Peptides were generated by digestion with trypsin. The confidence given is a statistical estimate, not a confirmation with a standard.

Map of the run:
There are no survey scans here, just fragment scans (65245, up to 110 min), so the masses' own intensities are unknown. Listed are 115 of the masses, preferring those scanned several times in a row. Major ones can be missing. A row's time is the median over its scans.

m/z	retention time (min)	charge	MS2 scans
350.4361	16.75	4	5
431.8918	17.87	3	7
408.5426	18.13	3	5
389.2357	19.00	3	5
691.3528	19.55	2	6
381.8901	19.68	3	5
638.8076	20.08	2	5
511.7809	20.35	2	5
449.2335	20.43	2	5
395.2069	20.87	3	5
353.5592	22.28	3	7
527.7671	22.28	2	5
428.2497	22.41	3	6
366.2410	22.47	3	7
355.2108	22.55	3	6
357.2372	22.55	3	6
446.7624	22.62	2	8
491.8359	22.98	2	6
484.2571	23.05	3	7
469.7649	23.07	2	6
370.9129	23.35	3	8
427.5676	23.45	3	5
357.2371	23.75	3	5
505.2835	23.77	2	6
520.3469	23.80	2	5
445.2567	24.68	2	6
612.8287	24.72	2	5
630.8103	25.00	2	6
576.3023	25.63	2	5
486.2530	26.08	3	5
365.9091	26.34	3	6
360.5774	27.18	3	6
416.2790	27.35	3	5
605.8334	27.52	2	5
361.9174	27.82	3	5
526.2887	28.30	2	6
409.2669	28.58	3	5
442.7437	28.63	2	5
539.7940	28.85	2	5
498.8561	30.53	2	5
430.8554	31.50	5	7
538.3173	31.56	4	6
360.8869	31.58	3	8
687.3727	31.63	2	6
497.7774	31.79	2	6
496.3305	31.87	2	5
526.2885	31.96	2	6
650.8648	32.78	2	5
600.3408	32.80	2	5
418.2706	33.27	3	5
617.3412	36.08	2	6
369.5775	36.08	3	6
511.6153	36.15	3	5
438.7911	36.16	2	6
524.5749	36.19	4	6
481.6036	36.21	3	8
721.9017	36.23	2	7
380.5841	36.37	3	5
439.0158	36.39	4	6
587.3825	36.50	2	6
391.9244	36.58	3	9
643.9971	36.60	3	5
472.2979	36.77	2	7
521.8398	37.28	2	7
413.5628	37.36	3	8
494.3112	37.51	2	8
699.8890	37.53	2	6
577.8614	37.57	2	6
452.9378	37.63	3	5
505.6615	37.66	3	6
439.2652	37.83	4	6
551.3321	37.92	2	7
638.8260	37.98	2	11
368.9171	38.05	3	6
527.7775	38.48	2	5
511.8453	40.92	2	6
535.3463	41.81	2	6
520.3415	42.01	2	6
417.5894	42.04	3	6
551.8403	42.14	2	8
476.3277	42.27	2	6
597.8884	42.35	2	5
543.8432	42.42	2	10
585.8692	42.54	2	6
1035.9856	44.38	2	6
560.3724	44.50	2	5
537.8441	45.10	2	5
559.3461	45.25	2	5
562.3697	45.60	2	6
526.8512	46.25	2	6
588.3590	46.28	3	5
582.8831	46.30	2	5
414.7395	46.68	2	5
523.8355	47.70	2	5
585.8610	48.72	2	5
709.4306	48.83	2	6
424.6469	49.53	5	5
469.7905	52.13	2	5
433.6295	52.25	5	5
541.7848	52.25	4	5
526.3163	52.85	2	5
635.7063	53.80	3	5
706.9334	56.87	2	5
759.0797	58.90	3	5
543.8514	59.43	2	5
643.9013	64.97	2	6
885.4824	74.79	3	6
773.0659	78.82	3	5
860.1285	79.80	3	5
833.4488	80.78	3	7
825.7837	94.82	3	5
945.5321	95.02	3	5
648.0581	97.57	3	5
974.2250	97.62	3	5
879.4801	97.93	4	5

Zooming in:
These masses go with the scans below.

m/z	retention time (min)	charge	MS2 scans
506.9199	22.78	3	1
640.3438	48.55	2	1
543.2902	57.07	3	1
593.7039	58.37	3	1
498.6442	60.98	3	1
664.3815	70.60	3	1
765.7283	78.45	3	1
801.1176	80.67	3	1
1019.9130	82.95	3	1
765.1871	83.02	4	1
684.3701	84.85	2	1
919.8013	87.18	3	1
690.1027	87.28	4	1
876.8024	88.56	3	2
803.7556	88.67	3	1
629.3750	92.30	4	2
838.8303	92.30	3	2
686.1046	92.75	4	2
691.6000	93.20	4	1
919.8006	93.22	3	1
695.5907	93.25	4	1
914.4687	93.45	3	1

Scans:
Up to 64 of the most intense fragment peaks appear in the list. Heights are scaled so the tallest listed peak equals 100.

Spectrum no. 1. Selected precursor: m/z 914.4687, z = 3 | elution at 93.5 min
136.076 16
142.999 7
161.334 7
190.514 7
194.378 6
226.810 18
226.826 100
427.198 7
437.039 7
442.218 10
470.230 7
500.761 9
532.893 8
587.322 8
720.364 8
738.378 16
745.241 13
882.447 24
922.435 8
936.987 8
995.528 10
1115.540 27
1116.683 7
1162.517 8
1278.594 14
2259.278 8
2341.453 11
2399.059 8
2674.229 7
Peptide matches:
* [+304.2071]-NMSTYVDYIINQIDSDNK[+304.2071] (good, 90%)
Peak assignments: y5 at 882.447, y6 at 995.528, b4 at 738.378, b7 at 1115.540, b8 at 1278.594, b4-18 at 720.364, Y immonium at 136.076

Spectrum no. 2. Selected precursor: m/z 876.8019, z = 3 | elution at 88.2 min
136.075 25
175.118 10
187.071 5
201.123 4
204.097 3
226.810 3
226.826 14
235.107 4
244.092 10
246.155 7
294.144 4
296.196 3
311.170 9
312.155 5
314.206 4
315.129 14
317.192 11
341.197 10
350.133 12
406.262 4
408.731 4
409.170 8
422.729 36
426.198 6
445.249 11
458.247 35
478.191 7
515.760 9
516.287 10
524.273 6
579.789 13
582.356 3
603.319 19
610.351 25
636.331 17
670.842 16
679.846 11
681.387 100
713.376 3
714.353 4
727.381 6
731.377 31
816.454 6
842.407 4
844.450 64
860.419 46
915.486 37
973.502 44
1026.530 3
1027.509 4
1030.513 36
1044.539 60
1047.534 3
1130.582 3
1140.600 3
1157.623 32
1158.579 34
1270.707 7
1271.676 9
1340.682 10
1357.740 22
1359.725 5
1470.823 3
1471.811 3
Peptide matches:
* [+304.2071]-TGFAYADQISLLALEQSAQAAR (firm, 99%)
Peak assignments: y1 at 175.118, y2 at 246.155, y3 at 317.192, y4 at 445.249, y5 at 516.287, y6 at 603.319, y7 at 731.377, y8 at 860.419, y9 at 973.502, y10 at 1044.539, y11 at 1157.623, y12 at 1270.707, y13 at 1357.740, y14 at 1470.823, b1 at 406.262, b3 at 610.351, b4 at 681.387, b5 at 844.450, b6 at 915.486, b7 at 1030.513, b8 at 1158.579, y7-17 at 714.353, y8-18 at 842.407, y10-18 at 1026.530, y10-17 at 1027.509, y11-17 at 1140.600, b10-18 at 1340.682, a3 at 582.356, a5 at 816.454, a8 at 1130.582, AD internal at 187.071, IS internal at 201.123, AY internal at 235.107, DQ internal at 244.092, ISL-18 internal at 296.196, ISL internal at 314.206, ADQ internal at 315.129, YAD internal at 350.133, YADQ internal at 478.191, Y immonium at 136.075

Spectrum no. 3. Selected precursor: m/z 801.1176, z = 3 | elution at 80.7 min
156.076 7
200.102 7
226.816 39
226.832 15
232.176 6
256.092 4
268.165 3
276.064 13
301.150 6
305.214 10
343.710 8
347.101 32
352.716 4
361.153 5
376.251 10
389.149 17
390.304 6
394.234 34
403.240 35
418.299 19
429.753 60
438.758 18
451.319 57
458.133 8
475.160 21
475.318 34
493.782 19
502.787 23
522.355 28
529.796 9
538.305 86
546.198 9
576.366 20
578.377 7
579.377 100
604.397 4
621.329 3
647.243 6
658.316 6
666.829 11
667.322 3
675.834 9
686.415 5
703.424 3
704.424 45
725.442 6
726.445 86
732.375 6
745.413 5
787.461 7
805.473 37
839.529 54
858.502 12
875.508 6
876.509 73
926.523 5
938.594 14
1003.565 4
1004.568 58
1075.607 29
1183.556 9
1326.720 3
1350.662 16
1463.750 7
Peptide matches:
* [+304.2071]-AVTQTAQAC[+57.0215]DLVIFGAK[+304.2071] (firm, 99%)
Peak assignments: y1 at 451.319, y2 at 522.355, y3 at 579.377, y4 at 726.445, y5 at 839.529, y6 at 938.594, b1 at 376.251, b2 at 475.318, b3 at 576.366, b4 at 704.424, b5 at 805.473, b6 at 876.509, b7 at 1004.568, b8 at 1075.607, b10 at 1350.662, b11 at 1463.750, b4-18 at 686.415, b5-18 at 787.461, b6-18 at 858.502, AQ internal at 200.102, C[+57.0215]D internal at 276.064, QTA internal at 301.150, AC[+57.0215]D internal at 347.101, C[+57.0215]DL internal at 389.149, QAC[+57.0215]D internal at 475.160, whole tag at 305.214

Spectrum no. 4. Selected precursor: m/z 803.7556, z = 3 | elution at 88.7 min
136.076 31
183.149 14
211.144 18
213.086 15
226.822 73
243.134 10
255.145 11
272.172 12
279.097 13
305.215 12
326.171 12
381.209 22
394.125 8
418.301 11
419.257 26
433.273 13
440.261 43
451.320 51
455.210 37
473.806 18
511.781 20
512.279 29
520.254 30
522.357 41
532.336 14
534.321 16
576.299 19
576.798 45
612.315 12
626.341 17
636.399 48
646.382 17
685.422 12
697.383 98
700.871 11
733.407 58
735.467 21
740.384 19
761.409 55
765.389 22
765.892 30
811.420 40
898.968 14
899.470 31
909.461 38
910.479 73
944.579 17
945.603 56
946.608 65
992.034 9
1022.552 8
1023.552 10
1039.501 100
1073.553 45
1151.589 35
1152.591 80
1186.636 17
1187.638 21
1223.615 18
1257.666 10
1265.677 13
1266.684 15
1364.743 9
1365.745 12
Peptide matches:
* [+304.2071]-NLNDYDLALYVANWPAPR (tentative, 50%)
* [+304.2071]-NLNDYDLAIYVANWPAPR (tentative, 50%)
The I/L forms fit the peaks equally well.
Peak assignments for the leading candidate: y2 at 272.172, y4 at 440.261, y5 at 626.341, y6 at 740.384, y7 at 811.420, y9 at 1073.553, y10 at 1186.636, y11 at 1257.666, b1 at 419.257, b2 at 532.336, b3 at 646.382, b4 at 761.409, b6 at 1039.501, b7 at 1152.591, b8 at 1223.615, y2-17 at 255.145, DYD internal at 394.125, Y immonium at 136.076, whole tag at 305.215, y10 13C at 1187.638
Likely also present: [+304.2071]-QTYPDLEIVVPLVNAK[+304.2071], 3+, precursor 803.14. Ions: y1 at 451.320, y2 at 522.357, b2 at 534.321, y3 at 636.399, b3 at 697.383, y4 at 735.467, b5 at 909.461, y6 at 945.603, b6 at 1022.552, b7 at 1151.589

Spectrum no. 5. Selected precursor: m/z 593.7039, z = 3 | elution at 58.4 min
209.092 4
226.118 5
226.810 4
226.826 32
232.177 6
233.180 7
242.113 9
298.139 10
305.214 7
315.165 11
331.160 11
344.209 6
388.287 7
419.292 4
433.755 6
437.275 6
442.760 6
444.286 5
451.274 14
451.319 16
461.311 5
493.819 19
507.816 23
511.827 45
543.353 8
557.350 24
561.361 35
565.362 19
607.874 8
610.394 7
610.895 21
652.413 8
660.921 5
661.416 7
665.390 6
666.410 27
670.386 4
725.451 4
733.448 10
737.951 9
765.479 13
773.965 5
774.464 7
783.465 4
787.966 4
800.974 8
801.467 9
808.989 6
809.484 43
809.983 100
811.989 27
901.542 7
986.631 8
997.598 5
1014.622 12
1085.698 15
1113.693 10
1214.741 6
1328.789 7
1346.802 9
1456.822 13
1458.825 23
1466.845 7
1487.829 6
Peptide matches:
* [+304.2071]-RPEITLVTNK[+304.2071] (firm, 99%)
Peak assignments: y1 at 451.319, y2 at 565.362, y3 at 666.410, y4 at 765.479, b1 at 461.311, b3^2+ at 344.209, b5 at 901.542, b5^2+ at 451.274, b6 at 1014.622, b6^2+ at 507.816, b7 at 1113.693, b7^2+ at 557.350, b8 at 1214.741, b8^2+ at 607.874, b9 at 1328.789, b3-17 at 670.386, b4-17 at 783.465, b5-17^2+ at 442.760, b6-17 at 997.598, a6 at 986.631, a7 at 1085.698, VTN internal at 315.165, whole tag at 305.214

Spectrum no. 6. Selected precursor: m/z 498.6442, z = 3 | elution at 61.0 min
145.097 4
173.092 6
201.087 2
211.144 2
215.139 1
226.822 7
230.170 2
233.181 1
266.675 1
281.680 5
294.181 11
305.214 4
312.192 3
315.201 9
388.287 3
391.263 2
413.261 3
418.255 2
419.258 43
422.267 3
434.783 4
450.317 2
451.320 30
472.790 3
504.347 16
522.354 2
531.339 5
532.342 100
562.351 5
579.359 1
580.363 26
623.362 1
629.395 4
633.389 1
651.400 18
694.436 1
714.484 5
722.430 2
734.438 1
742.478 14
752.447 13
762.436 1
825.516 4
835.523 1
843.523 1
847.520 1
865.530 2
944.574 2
Peptide matches:
* [+304.2071]-NLPLTAEK[+304.2071] (firm, 99%)
Peak assignments: y1 at 451.320, y2 at 580.363, y3 at 651.400, y4 at 752.447, y5 at 865.530, b1 at 419.258, b2 at 532.342, b3 at 629.395, b4 at 742.478, b5 at 843.523, y2-18 at 562.351, y2-18^2+ at 281.680, y3-18 at 633.389, y4-18 at 734.438, y5-18 at 847.520, y6-18 at 944.574, y6-18^2+ at 472.790, b5-18 at 825.516, a1 at 391.263, a2 at 504.347, a4 at 714.484, TA-28 internal at 145.097, TA internal at 173.092, AE internal at 201.087, LP internal at 211.144, LT internal at 215.139, PLT-18 internal at 294.181, PLT internal at 312.192, whole tag at 305.214

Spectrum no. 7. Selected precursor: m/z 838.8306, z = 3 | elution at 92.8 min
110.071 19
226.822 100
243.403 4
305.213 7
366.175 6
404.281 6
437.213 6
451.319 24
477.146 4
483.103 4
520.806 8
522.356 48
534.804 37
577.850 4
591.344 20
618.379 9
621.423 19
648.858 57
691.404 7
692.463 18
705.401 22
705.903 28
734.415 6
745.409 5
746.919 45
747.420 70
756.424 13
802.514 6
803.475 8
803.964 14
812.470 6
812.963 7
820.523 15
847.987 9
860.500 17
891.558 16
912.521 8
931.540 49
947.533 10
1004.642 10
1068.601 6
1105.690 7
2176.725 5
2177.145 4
Peptide matches:
* [+304.2071]-VVDQ[+0.9840]LAHIDLTLAQAVAK[+304.2071] (firm, 99%)
Peak assignments: y1 at 451.319, y2 at 522.356, y3 at 621.423, y4 at 692.463, y5 at 820.523, y6 at 891.558, y7 at 1004.642, y8 at 1105.690, b1 at 404.281, b3 at 618.379, b4 at 747.420, b5 at 860.500, b6 at 931.540, b7 at 1068.601, b7^2+ at 534.804, b8^2+ at 591.344, b9^2+ at 648.858, b10^2+ at 705.401, b12^2+ at 812.470, b13^2+ at 847.987, b15^2+ at 947.533, b11-18^2+ at 746.919, b12-17^2+ at 803.964, HID internal at 366.175, AHID internal at 437.213, H immonium at 110.071, whole tag at 305.213, b10^2+ 13C at 705.903

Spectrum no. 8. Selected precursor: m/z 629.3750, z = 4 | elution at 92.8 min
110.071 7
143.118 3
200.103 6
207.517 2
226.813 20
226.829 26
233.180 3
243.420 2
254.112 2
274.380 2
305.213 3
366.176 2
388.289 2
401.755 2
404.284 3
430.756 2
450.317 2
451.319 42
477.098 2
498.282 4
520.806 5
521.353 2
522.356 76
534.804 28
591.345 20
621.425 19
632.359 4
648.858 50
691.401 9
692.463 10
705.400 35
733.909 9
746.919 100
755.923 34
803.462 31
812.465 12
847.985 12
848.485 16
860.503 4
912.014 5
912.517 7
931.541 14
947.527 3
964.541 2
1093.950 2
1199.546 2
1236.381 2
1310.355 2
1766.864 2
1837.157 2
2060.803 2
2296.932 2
The same neutral mass as scan 7, at another charge and at about the same time. Shared peaks include scan 7's b10^2+, b12^2+, b13^2+, b15^2+, y1, y2, y3 and y4.
Peptide matches:
* [+304.2071]-VVDQ[+0.9840]LAHIDLTLAQAVAK[+304.2071] (good, 90%)
Peak assignments: y1 at 451.319, y2 at 522.356, y3 at 621.425, y4 at 692.463, b1 at 404.284, b5 at 860.503, b6 at 931.541, b7^2+ at 534.804, b8^2+ at 591.345, b9^2+ at 648.858, b10^2+ at 705.400, b11^2+ at 755.923, b12^2+ at 812.465, b13^2+ at 847.985, b14^2+ at 912.014, b15^2+ at 947.527, b11-18^2+ at 746.919, b12-18^2+ at 803.462, AQ internal at 200.103, HID internal at 366.176, H immonium at 110.071, whole tag at 305.213, b13^2+ 13C at 848.485, b14^2+ 13C at 912.517

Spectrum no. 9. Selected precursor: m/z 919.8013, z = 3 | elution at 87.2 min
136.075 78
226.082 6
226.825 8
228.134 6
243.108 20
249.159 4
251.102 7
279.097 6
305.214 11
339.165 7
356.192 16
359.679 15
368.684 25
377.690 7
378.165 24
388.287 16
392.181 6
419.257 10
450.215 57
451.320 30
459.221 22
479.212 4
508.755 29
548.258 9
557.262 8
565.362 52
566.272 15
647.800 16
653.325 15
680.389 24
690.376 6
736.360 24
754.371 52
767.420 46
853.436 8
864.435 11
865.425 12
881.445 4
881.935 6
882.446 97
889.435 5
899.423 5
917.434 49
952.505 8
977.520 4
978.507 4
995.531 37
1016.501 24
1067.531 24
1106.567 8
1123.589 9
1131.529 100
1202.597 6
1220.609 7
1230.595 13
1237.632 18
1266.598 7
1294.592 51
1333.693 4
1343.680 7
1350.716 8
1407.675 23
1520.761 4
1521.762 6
Relative to scan 1, the neutral mass is about 16.00 Da heavier. Recurring here: that scan's y5 and y6. Moved by the same mass: scan 1's b4 to 754.371, b7 to 1131.529, b8 to 1294.592.
Peptide matches:
* [+304.2071]-NM[+15.9949]STYVDYIINQIDSDNK[+304.2071] (firm, 99%)
Peak assignments: y1 at 451.320, y2 at 565.362, y3 at 680.389, y4 at 767.420, y5 at 882.446, y6 at 995.531, y7 at 1123.589, y8 at 1237.632, y9 at 1350.716, b1 at 419.257, b3 at 653.325, b4 at 754.371, b5 at 917.434, b6 at 1016.501, b7 at 1131.529, b8 at 1294.592, b9 at 1407.675, b10 at 1520.761, y5-18 at 864.435, y5-17 at 865.425, y6-18 at 977.520, y6-17 at 978.507, y7-17 at 1106.567, y8-17 at 1220.609, y9-17 at 1333.693, b4-64 at 690.376, b4-18 at 736.360, b5-64 at 853.436, b5-18 at 899.423, b6-64 at 952.505, b7-64 at 1067.531, b8-64 at 1230.595, b9-64 at 1343.680, a5 at 889.435, a8 at 1266.598, IN internal at 228.134, NQ internal at 243.108, DY-28 internal at 251.102, DY internal at 279.097, INQ internal at 356.192, YVD internal at 378.165, DYI internal at 392.181, TYVD internal at 479.212, Y immonium at 136.075, whole tag at 305.214, b10 13C at 1521.762

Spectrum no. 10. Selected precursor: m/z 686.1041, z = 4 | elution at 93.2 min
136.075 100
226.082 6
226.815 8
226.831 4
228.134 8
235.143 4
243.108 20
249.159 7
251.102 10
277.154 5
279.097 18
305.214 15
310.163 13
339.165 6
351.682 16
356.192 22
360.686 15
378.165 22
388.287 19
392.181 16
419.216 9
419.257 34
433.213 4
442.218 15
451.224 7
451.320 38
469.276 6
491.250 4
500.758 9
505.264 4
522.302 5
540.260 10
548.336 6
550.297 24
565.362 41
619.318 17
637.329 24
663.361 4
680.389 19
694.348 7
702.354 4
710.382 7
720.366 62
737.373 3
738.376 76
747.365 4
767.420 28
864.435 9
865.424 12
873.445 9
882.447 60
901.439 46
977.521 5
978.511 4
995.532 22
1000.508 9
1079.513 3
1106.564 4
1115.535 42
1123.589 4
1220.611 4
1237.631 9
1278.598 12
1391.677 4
Same neutral mass as scan 1, in a different charge state and at about the same time. The peaks in common include that scan's b4, b7, b8, y5 and y6.
Peptide matches:
* [+304.2071]-NMSTYVDYIINQIDSDNK[+304.2071] (firm, 99%)
Peak assignments: y1 at 451.320, y2 at 565.362, y3 at 680.389, y4 at 767.420, y5 at 882.447, y6 at 995.532, y7 at 1123.589, y8 at 1237.631, y8^2+ at 619.318, b1 at 419.257, b2 at 550.297, b3 at 637.329, b4 at 738.376, b5 at 901.439, b6 at 1000.508, b7 at 1115.535, b8 at 1278.598, b9 at 1391.677, y2-17 at 548.336, y3-17 at 663.361, y5-18 at 864.435, y5-17 at 865.424, y5-17^2+ at 433.213, y6-18 at 977.521, y6-17 at 978.511, y7-17 at 1106.564, y8-17 at 1220.611, b4-18 at 720.366, a2 at 522.302, a4 at 710.382, a5 at 873.445, IN internal at 228.134, NQ internal at 243.108, YI-28 internal at 249.159, DY-28 internal at 251.102, YI internal at 277.154, DY internal at 279.097, INQ internal at 356.192, YVD internal at 378.165, DYI internal at 392.181, IINQ internal at 469.276, VDYI internal at 491.250, DYII internal at 505.264, Y immonium at 136.075, whole tag at 305.214

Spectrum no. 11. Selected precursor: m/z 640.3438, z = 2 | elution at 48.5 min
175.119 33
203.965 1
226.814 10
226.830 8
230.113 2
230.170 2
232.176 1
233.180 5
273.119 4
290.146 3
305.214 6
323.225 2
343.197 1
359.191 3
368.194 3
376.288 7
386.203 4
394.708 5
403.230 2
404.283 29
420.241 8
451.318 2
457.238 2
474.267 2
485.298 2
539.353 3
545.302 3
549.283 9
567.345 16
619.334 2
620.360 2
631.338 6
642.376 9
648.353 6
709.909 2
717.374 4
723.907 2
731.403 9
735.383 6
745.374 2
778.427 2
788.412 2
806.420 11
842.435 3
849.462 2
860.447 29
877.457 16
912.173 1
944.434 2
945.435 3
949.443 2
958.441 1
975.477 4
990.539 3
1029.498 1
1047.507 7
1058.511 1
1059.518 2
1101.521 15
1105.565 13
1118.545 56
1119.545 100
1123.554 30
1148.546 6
Peptide matches:
* [+304.2071]-DEVSAALDR (firm, 99%)
Peak assignments: y1 at 175.119, y2 at 290.146, y3 at 403.230, y4 at 474.267, y5 at 545.302, y7 at 731.403, y8 at 860.447, b1 at 420.241, b2 at 549.283, b3 at 648.353, b4 at 735.383, b5 at 806.420, b6 at 877.457, b7 at 990.539, b8 at 1105.565, y2-17 at 273.119, y3-17 at 386.203, y4-17 at 457.238, y8-18 at 842.435, b4-18 at 717.374, b5-18 at 788.412, a3 at 620.360, a5 at 778.427, a6 at 849.462, parent-18^2+ at 631.338, SAA internal at 230.113, SAAL internal at 343.197, whole tag at 305.214

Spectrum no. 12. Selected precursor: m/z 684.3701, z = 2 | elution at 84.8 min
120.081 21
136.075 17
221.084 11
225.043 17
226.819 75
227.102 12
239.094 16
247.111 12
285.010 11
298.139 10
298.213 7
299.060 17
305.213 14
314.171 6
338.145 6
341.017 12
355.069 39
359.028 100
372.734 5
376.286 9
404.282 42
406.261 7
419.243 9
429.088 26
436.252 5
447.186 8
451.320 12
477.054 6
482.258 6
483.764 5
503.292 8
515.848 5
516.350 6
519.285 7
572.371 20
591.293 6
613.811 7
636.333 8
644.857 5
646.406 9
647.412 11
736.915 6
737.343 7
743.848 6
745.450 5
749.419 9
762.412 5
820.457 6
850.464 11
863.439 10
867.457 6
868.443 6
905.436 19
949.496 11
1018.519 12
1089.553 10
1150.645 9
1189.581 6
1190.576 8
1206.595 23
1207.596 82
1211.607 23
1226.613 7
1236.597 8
Peptide matches:
* [+304.2071]-AEMLAELMR (good, 90%)
Peak assignments: y3 at 419.243, y7 at 863.439, b3 at 636.333, b4 at 749.419, b5 at 820.457, b6 at 949.496, whole tag at 305.213

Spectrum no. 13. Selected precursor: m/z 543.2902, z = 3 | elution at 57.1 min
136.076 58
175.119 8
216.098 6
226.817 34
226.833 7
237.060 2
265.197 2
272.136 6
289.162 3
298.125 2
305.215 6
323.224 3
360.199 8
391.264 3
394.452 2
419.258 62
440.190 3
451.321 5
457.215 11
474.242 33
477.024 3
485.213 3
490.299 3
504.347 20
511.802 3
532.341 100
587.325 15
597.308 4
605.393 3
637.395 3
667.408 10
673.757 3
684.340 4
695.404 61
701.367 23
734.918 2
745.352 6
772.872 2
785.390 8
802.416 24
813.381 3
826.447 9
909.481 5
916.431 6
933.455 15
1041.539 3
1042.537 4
Peptide matches:
* [+304.2071]-NLYMTNINANR (firm, 99%)
Peak assignments: y1 at 175.119, y2 at 289.162, y3 at 360.199, y4 at 474.242, y5 at 587.325, y6 at 701.367, y7 at 802.416, y8 at 933.455, b1 at 419.258, b2 at 532.341, b3 at 695.404, b4 at 826.447, b6 at 1041.539, y2-17 at 272.136, y4-17 at 457.215, y6-17 at 684.340, y7-17 at 785.390, y8-17 at 916.431, b5-18 at 909.481, a1 at 391.264, a2 at 504.347, a3 at 667.408, TN internal at 216.098, Y immonium at 136.076, whole tag at 305.215, b6 13C at 1042.537

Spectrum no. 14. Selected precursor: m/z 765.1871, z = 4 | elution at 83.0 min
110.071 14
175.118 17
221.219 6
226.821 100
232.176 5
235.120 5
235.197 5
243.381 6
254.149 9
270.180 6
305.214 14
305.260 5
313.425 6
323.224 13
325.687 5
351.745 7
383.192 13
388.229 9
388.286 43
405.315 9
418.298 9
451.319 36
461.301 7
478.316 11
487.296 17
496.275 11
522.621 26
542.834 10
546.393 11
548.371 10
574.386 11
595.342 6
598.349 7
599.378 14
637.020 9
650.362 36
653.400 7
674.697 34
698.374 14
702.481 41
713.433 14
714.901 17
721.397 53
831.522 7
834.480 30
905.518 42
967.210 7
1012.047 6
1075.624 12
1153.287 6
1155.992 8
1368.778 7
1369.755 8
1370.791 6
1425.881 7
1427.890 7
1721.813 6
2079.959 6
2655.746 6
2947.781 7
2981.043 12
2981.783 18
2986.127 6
Peptide matches:
* GVLK[+304.2071]PGVELVEPTSGNTGIALAYVAAAR (firm, 99%)
Peak assignments: y1 at 175.118, y4 at 388.229, y5 at 487.296, y6 at 650.362, y6^2+ at 325.687, y7 at 721.397, y8 at 834.480, y9 at 905.518, y11 at 1075.624, b3 at 270.180, b4 at 702.481, b4^2+ at 351.745, b7^2+ at 478.316, b8^2+ at 542.834, b9^2+ at 599.378, b11^2+ at 713.433, b18-17^2+ at 1012.047, PGV internal at 254.149, PGVE internal at 383.192, PGVEL internal at 496.275, PGVELV internal at 595.342, whole tag at 305.214

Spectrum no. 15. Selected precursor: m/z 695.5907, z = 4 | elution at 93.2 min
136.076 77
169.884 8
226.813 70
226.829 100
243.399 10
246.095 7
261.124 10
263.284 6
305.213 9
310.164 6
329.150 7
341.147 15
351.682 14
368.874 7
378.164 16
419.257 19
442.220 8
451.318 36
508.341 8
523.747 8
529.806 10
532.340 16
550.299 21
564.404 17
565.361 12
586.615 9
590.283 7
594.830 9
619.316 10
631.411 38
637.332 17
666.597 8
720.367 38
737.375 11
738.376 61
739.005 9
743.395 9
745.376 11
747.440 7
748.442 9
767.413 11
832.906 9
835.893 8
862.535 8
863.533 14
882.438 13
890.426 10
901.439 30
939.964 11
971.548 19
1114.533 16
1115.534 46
Compared with scan 10, this peptide measures about 37.95 Da heavier. The peaks in common include scan 10's b3, b4, b5, y1, y2, y4, y5 and y8^2+.
Peptide matches:
* [+304.2071]-NMSTYVDYIINQIDSDNK[+304.2071] plus a calcium ion in place of two protons (+37.947 Da), site not determined (good, 90%)
Peak assignments: y1 at 451.318, y2 at 565.361, y4 at 767.413, y5 at 882.438, y8^2+ at 619.316, y12^2+ at 890.426, y13^2+ at 939.964, y16^2+ at 1115.534, b1 at 419.257, b2 at 550.299, b3 at 637.332, b4 at 738.376, b5 at 901.439, b4-18 at 720.367, Y immonium at 136.076, whole tag at 305.213

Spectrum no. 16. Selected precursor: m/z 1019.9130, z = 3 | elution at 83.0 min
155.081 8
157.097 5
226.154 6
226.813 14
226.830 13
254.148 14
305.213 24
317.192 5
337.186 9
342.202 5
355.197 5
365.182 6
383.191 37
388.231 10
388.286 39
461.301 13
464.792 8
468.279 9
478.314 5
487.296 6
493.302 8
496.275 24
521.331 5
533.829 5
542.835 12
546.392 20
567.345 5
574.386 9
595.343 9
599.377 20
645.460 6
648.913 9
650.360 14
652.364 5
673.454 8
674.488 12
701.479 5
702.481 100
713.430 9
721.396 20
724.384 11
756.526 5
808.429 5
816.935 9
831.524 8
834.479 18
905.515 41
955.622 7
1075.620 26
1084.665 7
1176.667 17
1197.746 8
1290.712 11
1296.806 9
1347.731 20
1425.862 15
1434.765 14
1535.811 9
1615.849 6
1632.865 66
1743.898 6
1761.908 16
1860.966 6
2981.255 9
The same neutral mass as scan 14, at another charge and at about the same time. The peaks in common include scan 14's b11^2+, y4, y5, y6, y7, y8, y9 and y11.
Peptide matches:
* GVLK[+304.2071]PGVELVEPTSGNTGIALAYVAAAR (firm, 99%)
Peak assignments: y3 at 317.192, y4 at 388.231, y5 at 487.296, y6 at 650.360, y7 at 721.396, y8 at 834.479, y9 at 905.515, y11 at 1075.620, y12 at 1176.667, y13 at 1290.712, y14 at 1347.731, y15 at 1434.765, y16 at 1535.811, y17 at 1632.865, y17^2+ at 816.935, y18 at 1761.908, y19 at 1860.966, b2 at 157.097, b4 at 702.481, b7 at 955.622, b7^2+ at 478.314, b8 at 1084.665, b8^2+ at 542.835, b9 at 1197.746, b9^2+ at 599.377, b10 at 1296.806, b10^2+ at 648.913, b11 at 1425.862, b11^2+ at 713.430, y17-17 at 1615.849, y17-17^2+ at 808.429, y18-18 at 1743.898, b8-18^2+ at 533.829, a4 at 674.488, PG internal at 155.081, PGV internal at 254.148, VEL internal at 342.202, PGVE internal at 383.191, PGVEL internal at 496.275, LK[+304.2071] internal at 546.392, PGVELV internal at 595.343, VLK[+304.2071] internal at 645.460, whole tag at 305.213

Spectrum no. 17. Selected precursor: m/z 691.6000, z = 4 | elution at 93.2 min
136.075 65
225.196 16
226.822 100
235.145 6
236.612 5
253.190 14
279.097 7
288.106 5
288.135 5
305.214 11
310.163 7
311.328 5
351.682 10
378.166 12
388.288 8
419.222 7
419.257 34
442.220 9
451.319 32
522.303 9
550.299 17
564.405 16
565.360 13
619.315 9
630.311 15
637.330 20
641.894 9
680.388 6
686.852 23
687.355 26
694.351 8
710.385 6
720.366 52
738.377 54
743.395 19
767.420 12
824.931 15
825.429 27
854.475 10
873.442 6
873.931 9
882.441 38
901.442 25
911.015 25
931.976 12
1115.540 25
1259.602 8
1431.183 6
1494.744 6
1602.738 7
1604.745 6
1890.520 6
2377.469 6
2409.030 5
Compared with scan 10, the neutral mass is about 21.98 Da heavier. Shared peaks include scan 10's b3, b4, b5, b7, y1, y2, y3 and y4. Shifted by that mass, divided by the ion's charge: that scan's y8 to 1259.602, y8^2+ to 630.311.
Peptide matches:
* [+304.2071]-NMSTYVDYIINQIDSDNK[+304.2071] + a sodium ion in place of a proton (+21.982 Da) (site open) (good, 90%)
Peak assignments: y1 at 451.319, y2 at 565.360, y3 at 680.388, y4 at 767.420, y8 at 1259.602, y8^2+ at 630.311, y9^2+ at 686.852, y10^2+ at 743.395, y11^2+ at 824.931, y12^2+ at 882.441, y13^2+ at 931.976, b1 at 419.257, b2 at 550.299, b3 at 637.330, b4 at 738.377, b5 at 901.442, b7 at 1115.540, y12-18^2+ at 873.442, y12-17^2+ at 873.931, b3-18 at 619.315, b4-18 at 720.366, a2 at 522.303, a4 at 710.385, DY internal at 279.097, YVD internal at 378.166, Y immonium at 136.075, whole tag at 305.214, y9^2+ 13C at 687.355, y11^2+ 13C at 825.429

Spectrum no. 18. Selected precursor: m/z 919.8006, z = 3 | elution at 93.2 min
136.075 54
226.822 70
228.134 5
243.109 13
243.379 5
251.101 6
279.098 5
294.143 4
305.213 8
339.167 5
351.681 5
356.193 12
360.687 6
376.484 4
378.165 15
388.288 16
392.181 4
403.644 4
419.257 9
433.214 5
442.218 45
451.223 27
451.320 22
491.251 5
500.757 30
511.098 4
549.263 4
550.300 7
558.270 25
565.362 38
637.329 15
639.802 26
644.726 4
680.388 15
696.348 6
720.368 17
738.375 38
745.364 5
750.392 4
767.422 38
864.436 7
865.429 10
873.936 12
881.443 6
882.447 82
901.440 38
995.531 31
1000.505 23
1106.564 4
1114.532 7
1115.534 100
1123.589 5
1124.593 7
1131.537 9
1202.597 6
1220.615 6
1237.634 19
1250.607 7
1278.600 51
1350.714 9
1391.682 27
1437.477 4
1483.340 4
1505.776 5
Same precursor as scan 9, but 6 min later. Shared peaks include that scan's y2, y3, y4, y5, y6, y7, y8 and y9.
Peptide matches:
* [+304.2071]-NM[+15.9949]STYVDYIINQIDSDNK[+304.2071] (firm, 99%)
Peak assignments: y1 at 451.320, y2 at 565.362, y3 at 680.388, y4 at 767.422, y5 at 882.447, y6 at 995.531, y7 at 1123.589, y8 at 1237.634, y9 at 1350.714, b1 at 419.257, b7 at 1131.537, y4-17 at 750.392, y5-18 at 864.436, y5-17 at 865.429, y5-17^2+ at 433.214, y7-17 at 1106.564, y8-17 at 1220.615, b2-17 at 549.263, INQ internal at 356.193, YVD internal at 378.165, DYI internal at 392.181, VDYI internal at 491.251, Y immonium at 136.075, whole tag at 305.213, y7 13C at 1124.593

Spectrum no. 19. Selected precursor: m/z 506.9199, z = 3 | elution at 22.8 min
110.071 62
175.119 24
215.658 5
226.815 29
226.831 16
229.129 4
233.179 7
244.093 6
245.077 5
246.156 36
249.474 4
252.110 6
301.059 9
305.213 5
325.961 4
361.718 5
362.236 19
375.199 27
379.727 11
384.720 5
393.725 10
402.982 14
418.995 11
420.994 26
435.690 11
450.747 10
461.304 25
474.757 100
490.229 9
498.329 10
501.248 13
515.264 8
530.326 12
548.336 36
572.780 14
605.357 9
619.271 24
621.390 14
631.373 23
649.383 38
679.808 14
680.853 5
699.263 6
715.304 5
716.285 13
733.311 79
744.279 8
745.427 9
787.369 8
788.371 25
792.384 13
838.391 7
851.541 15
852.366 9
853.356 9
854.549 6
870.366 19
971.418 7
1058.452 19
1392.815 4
Peptide matches:
* [+304.2071]-GVSTHNEDEAR (firm, 99%)
Peak assignments: y1 at 175.119, y2 at 246.156, y3 at 375.199, y4 at 490.229, y5 at 619.271, y6 at 733.311, y7 at 870.366, y7^2+ at 435.690, y8 at 971.418, y9 at 1058.452, b1 at 362.236, b2 at 461.304, b3 at 548.336, b4 at 649.383, b5^2+ at 393.725, b6^2+ at 450.747, b7^2+ at 515.264, b8^2+ at 572.780, y2-17 at 229.129, y6-18 at 715.304, y6-17 at 716.285, y7-18 at 852.366, b3-18 at 530.326, b4-18 at 631.373, b5-18^2+ at 384.720, a4 at 621.390, parent-17^3+ at 501.248, NE internal at 244.093, ED internal at 245.077, HN internal at 252.110, H immonium at 110.071, whole tag at 305.213

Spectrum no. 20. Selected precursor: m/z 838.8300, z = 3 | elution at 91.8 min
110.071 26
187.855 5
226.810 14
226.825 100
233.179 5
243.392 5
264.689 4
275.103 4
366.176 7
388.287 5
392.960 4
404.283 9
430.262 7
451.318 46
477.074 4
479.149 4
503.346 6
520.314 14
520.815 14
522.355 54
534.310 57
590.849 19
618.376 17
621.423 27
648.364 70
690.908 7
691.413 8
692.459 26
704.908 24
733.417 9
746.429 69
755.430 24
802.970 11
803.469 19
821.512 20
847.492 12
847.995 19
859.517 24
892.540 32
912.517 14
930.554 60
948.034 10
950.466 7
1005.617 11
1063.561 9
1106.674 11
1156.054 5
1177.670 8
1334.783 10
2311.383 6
Same precursor as scan 7. A modification may sit on another residue here, which would move the fragments between the two sites. The peaks in common include scan 7's b1, b3, y1, y2, y3 and y4.
Peptide matches:
* [+304.2071]-VVDQLAHIDLTLAQ[+0.9840]AVAK[+304.2071] (firm, 99%)
Peak assignments: y1 at 451.318, y2 at 522.355, y3 at 621.423, y4 at 692.459, y6 at 892.540, y7 at 1005.617, y8 at 1106.674, y10 at 1334.783, b1 at 404.283, b2 at 503.346, b3 at 618.376, b4 at 746.429, b5 at 859.517, b6 at 930.554, b7^2+ at 534.310, b8^2+ at 590.849, b9^2+ at 648.364, b10^2+ at 704.908, b11^2+ at 755.430, b13^2+ at 847.492, b12-18^2+ at 802.970, HID internal at 366.176, H immonium at 110.071, b12-18^2+ 13C at 803.469, b13^2+ 13C at 847.995

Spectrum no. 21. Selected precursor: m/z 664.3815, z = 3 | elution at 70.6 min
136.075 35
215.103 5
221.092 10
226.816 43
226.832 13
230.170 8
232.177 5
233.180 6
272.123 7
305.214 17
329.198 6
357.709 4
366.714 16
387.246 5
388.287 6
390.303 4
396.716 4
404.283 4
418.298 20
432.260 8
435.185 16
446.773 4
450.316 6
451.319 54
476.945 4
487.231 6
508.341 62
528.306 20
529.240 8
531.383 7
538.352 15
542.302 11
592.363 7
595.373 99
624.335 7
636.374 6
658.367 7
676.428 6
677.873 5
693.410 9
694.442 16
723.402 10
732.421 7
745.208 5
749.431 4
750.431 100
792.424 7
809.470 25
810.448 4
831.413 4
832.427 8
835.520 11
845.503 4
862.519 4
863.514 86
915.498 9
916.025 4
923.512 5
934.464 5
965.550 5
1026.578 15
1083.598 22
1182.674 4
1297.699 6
Peptide matches:
* [+304.2071]-LSSTGIYGVDVSGK[+304.2071] (firm, 99%)
Peak assignments: y1 at 451.319, y2 at 508.341, y3 at 595.373, y4 at 694.442, y5 at 809.470, y7 at 965.550, b1 at 418.298, b3 at 592.363, b4 at 693.410, b5 at 750.431, b6 at 863.514, b7 at 1026.578, b8 at 1083.598, b9 at 1182.674, b10 at 1297.699, y4-18 at 676.428, b5-18 at 732.421, b6-18 at 845.503, a1 at 390.303, a6 at 835.520, VD internal at 215.103, YG internal at 221.092, GVD internal at 272.123, YGVD internal at 435.185, Y immonium at 136.075, whole tag at 305.214

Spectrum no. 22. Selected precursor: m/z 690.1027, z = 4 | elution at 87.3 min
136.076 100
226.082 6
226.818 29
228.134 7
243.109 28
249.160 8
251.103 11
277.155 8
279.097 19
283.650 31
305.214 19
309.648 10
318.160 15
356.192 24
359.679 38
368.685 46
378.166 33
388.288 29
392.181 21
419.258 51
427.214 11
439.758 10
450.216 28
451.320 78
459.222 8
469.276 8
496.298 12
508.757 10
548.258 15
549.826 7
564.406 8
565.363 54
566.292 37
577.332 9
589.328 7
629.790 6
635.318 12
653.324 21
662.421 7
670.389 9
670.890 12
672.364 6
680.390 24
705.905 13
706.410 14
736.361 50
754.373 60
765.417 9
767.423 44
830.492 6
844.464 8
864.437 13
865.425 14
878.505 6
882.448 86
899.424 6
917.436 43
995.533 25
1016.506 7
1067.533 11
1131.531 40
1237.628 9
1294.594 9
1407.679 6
The same neutral mass as scan 9, in a different charge state and at about the same time. The peaks in common include scan 9's b9, y1, y2, y3, y4, y5, y6 and y8.
Peptide matches:
* [+304.2071]-NM[+15.9949]STYVDYIINQIDSDNK[+304.2071] (firm, 99%)
Peak assignments: y1 at 451.320, y2 at 565.363, y3 at 680.390, y4 at 767.423, y5 at 882.448, y6 at 995.533, y8 at 1237.628, b1 at 419.258, b2 at 566.292, b3 at 653.324, b4 at 754.373, b5 at 917.436, b6 at 1016.506, b7 at 1131.531, b8 at 1294.594, b9 at 1407.679, y5-18 at 864.437, y5-17 at 865.425, b3-64 at 589.328, b3-18 at 635.318, b4-18 at 736.361, b5-18 at 899.424, b7-64 at 1067.533, IN internal at 228.134, NQ internal at 243.109, YI-28 internal at 249.160, DY-28 internal at 251.103, YI internal at 277.155, DY internal at 279.097, INQ internal at 356.192, YVD internal at 378.166, DYI internal at 392.181, IINQ internal at 469.276, Y immonium at 136.076, whole tag at 305.214

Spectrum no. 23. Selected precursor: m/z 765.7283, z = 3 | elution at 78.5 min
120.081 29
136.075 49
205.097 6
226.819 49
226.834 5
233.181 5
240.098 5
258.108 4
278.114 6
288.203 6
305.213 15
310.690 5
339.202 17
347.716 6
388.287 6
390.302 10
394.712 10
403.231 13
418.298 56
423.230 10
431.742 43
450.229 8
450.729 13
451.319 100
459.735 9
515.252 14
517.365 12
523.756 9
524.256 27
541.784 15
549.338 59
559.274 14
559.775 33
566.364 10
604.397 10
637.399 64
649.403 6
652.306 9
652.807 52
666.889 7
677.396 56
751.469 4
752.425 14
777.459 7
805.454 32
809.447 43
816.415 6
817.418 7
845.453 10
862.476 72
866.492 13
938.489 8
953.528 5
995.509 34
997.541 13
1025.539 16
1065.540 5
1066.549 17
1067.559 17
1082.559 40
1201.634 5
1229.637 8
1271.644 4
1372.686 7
Peptide matches:
* [+304.2071]-LMQQGYGFAGEGDWK[+304.2071] (firm, 99%)
Peak assignments: y1 at 451.319, y2 at 637.399, y3 at 752.425, y4 at 809.447, y5 at 938.489, y6 at 995.509, y7 at 1066.549, b1 at 418.298, b2 at 549.338, b3 at 677.396, b4 at 805.454, b5 at 862.476, b6 at 1025.539, b7 at 1082.559, b8 at 1229.637, y2-17^2+ at 310.690, b5-17 at 845.453, b7-17 at 1065.540, a1 at 390.302, a3 at 649.403, a4 at 777.459, a6 at 997.541, a8 at 1201.634, GF internal at 205.097, AGE-18 internal at 240.098, AGE internal at 258.108, GYG internal at 278.114, F immonium at 120.081, Y immonium at 136.075, whole tag at 305.213, y7 13C at 1067.559

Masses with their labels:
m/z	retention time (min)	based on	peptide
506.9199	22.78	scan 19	[+304.2071]-GVSTHNEDEAR
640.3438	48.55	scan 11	[+304.2071]-DEVSAALDR
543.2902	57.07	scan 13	[+304.2071]-NLYMTNINANR
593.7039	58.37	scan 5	[+304.2071]-RPEITLVTNK[+304.2071]
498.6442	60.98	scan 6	[+304.2071]-NLPLTAEK[+304.2071]
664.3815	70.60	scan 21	[+304.2071]-LSSTGIYGVDVSGK[+304.2071]
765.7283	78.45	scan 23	[+304.2071]-LMQQGYGFAGEGDWK[+304.2071]
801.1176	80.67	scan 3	[+304.2071]-AVTQTAQAC[+57.0215]DLVIFGAK[+304.2071]
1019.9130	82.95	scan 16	GVLK[+304.2071]PGVELVEPTSGNTGIALAYVAAAR
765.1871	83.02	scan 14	GVLK[+304.2071]PGVELVEPTSGNTGIALAYVAAAR
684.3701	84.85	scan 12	[+304.2071]-AEMLAELMR
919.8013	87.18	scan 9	[+304.2071]-NM[+15.9949]STYVDYIINQIDSDNK[+304.2071]
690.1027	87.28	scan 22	[+304.2071]-NM[+15.9949]STYVDYIINQIDSDNK[+304.2071]
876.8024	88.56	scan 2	[+304.2071]-TGFAYADQISLLALEQSAQAAR
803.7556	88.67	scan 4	[+304.2071]-NLNDYDLALYVANWPAPR (I or L uncertain)
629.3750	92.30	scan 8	[+304.2071]-VVDQ[+0.9840]LAHIDLTLAQAVAK[+304.2071]
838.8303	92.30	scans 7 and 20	[+304.2071]-VVDQLAHIDLTLAQ[+0.9840]AVAK[+304.2071]
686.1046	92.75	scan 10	[+304.2071]-NMSTYVDYIINQIDSDNK[+304.2071]
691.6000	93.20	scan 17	[+304.2071]-NMSTYVDYIINQIDSDNK[+304.2071], carrying a sodium ion in place of a proton (+21.982 Da) at an undetermined site
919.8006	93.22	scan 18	[+304.2071]-NM[+15.9949]STYVDYIINQIDSDNK[+304.2071]
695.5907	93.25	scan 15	[+304.2071]-NMSTYVDYIINQIDSDNK[+304.2071] plus a calcium ion in place of two protons (+37.947 Da), site not determined
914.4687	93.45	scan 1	[+304.2071]-NMSTYVDYIINQIDSDNK[+304.2071]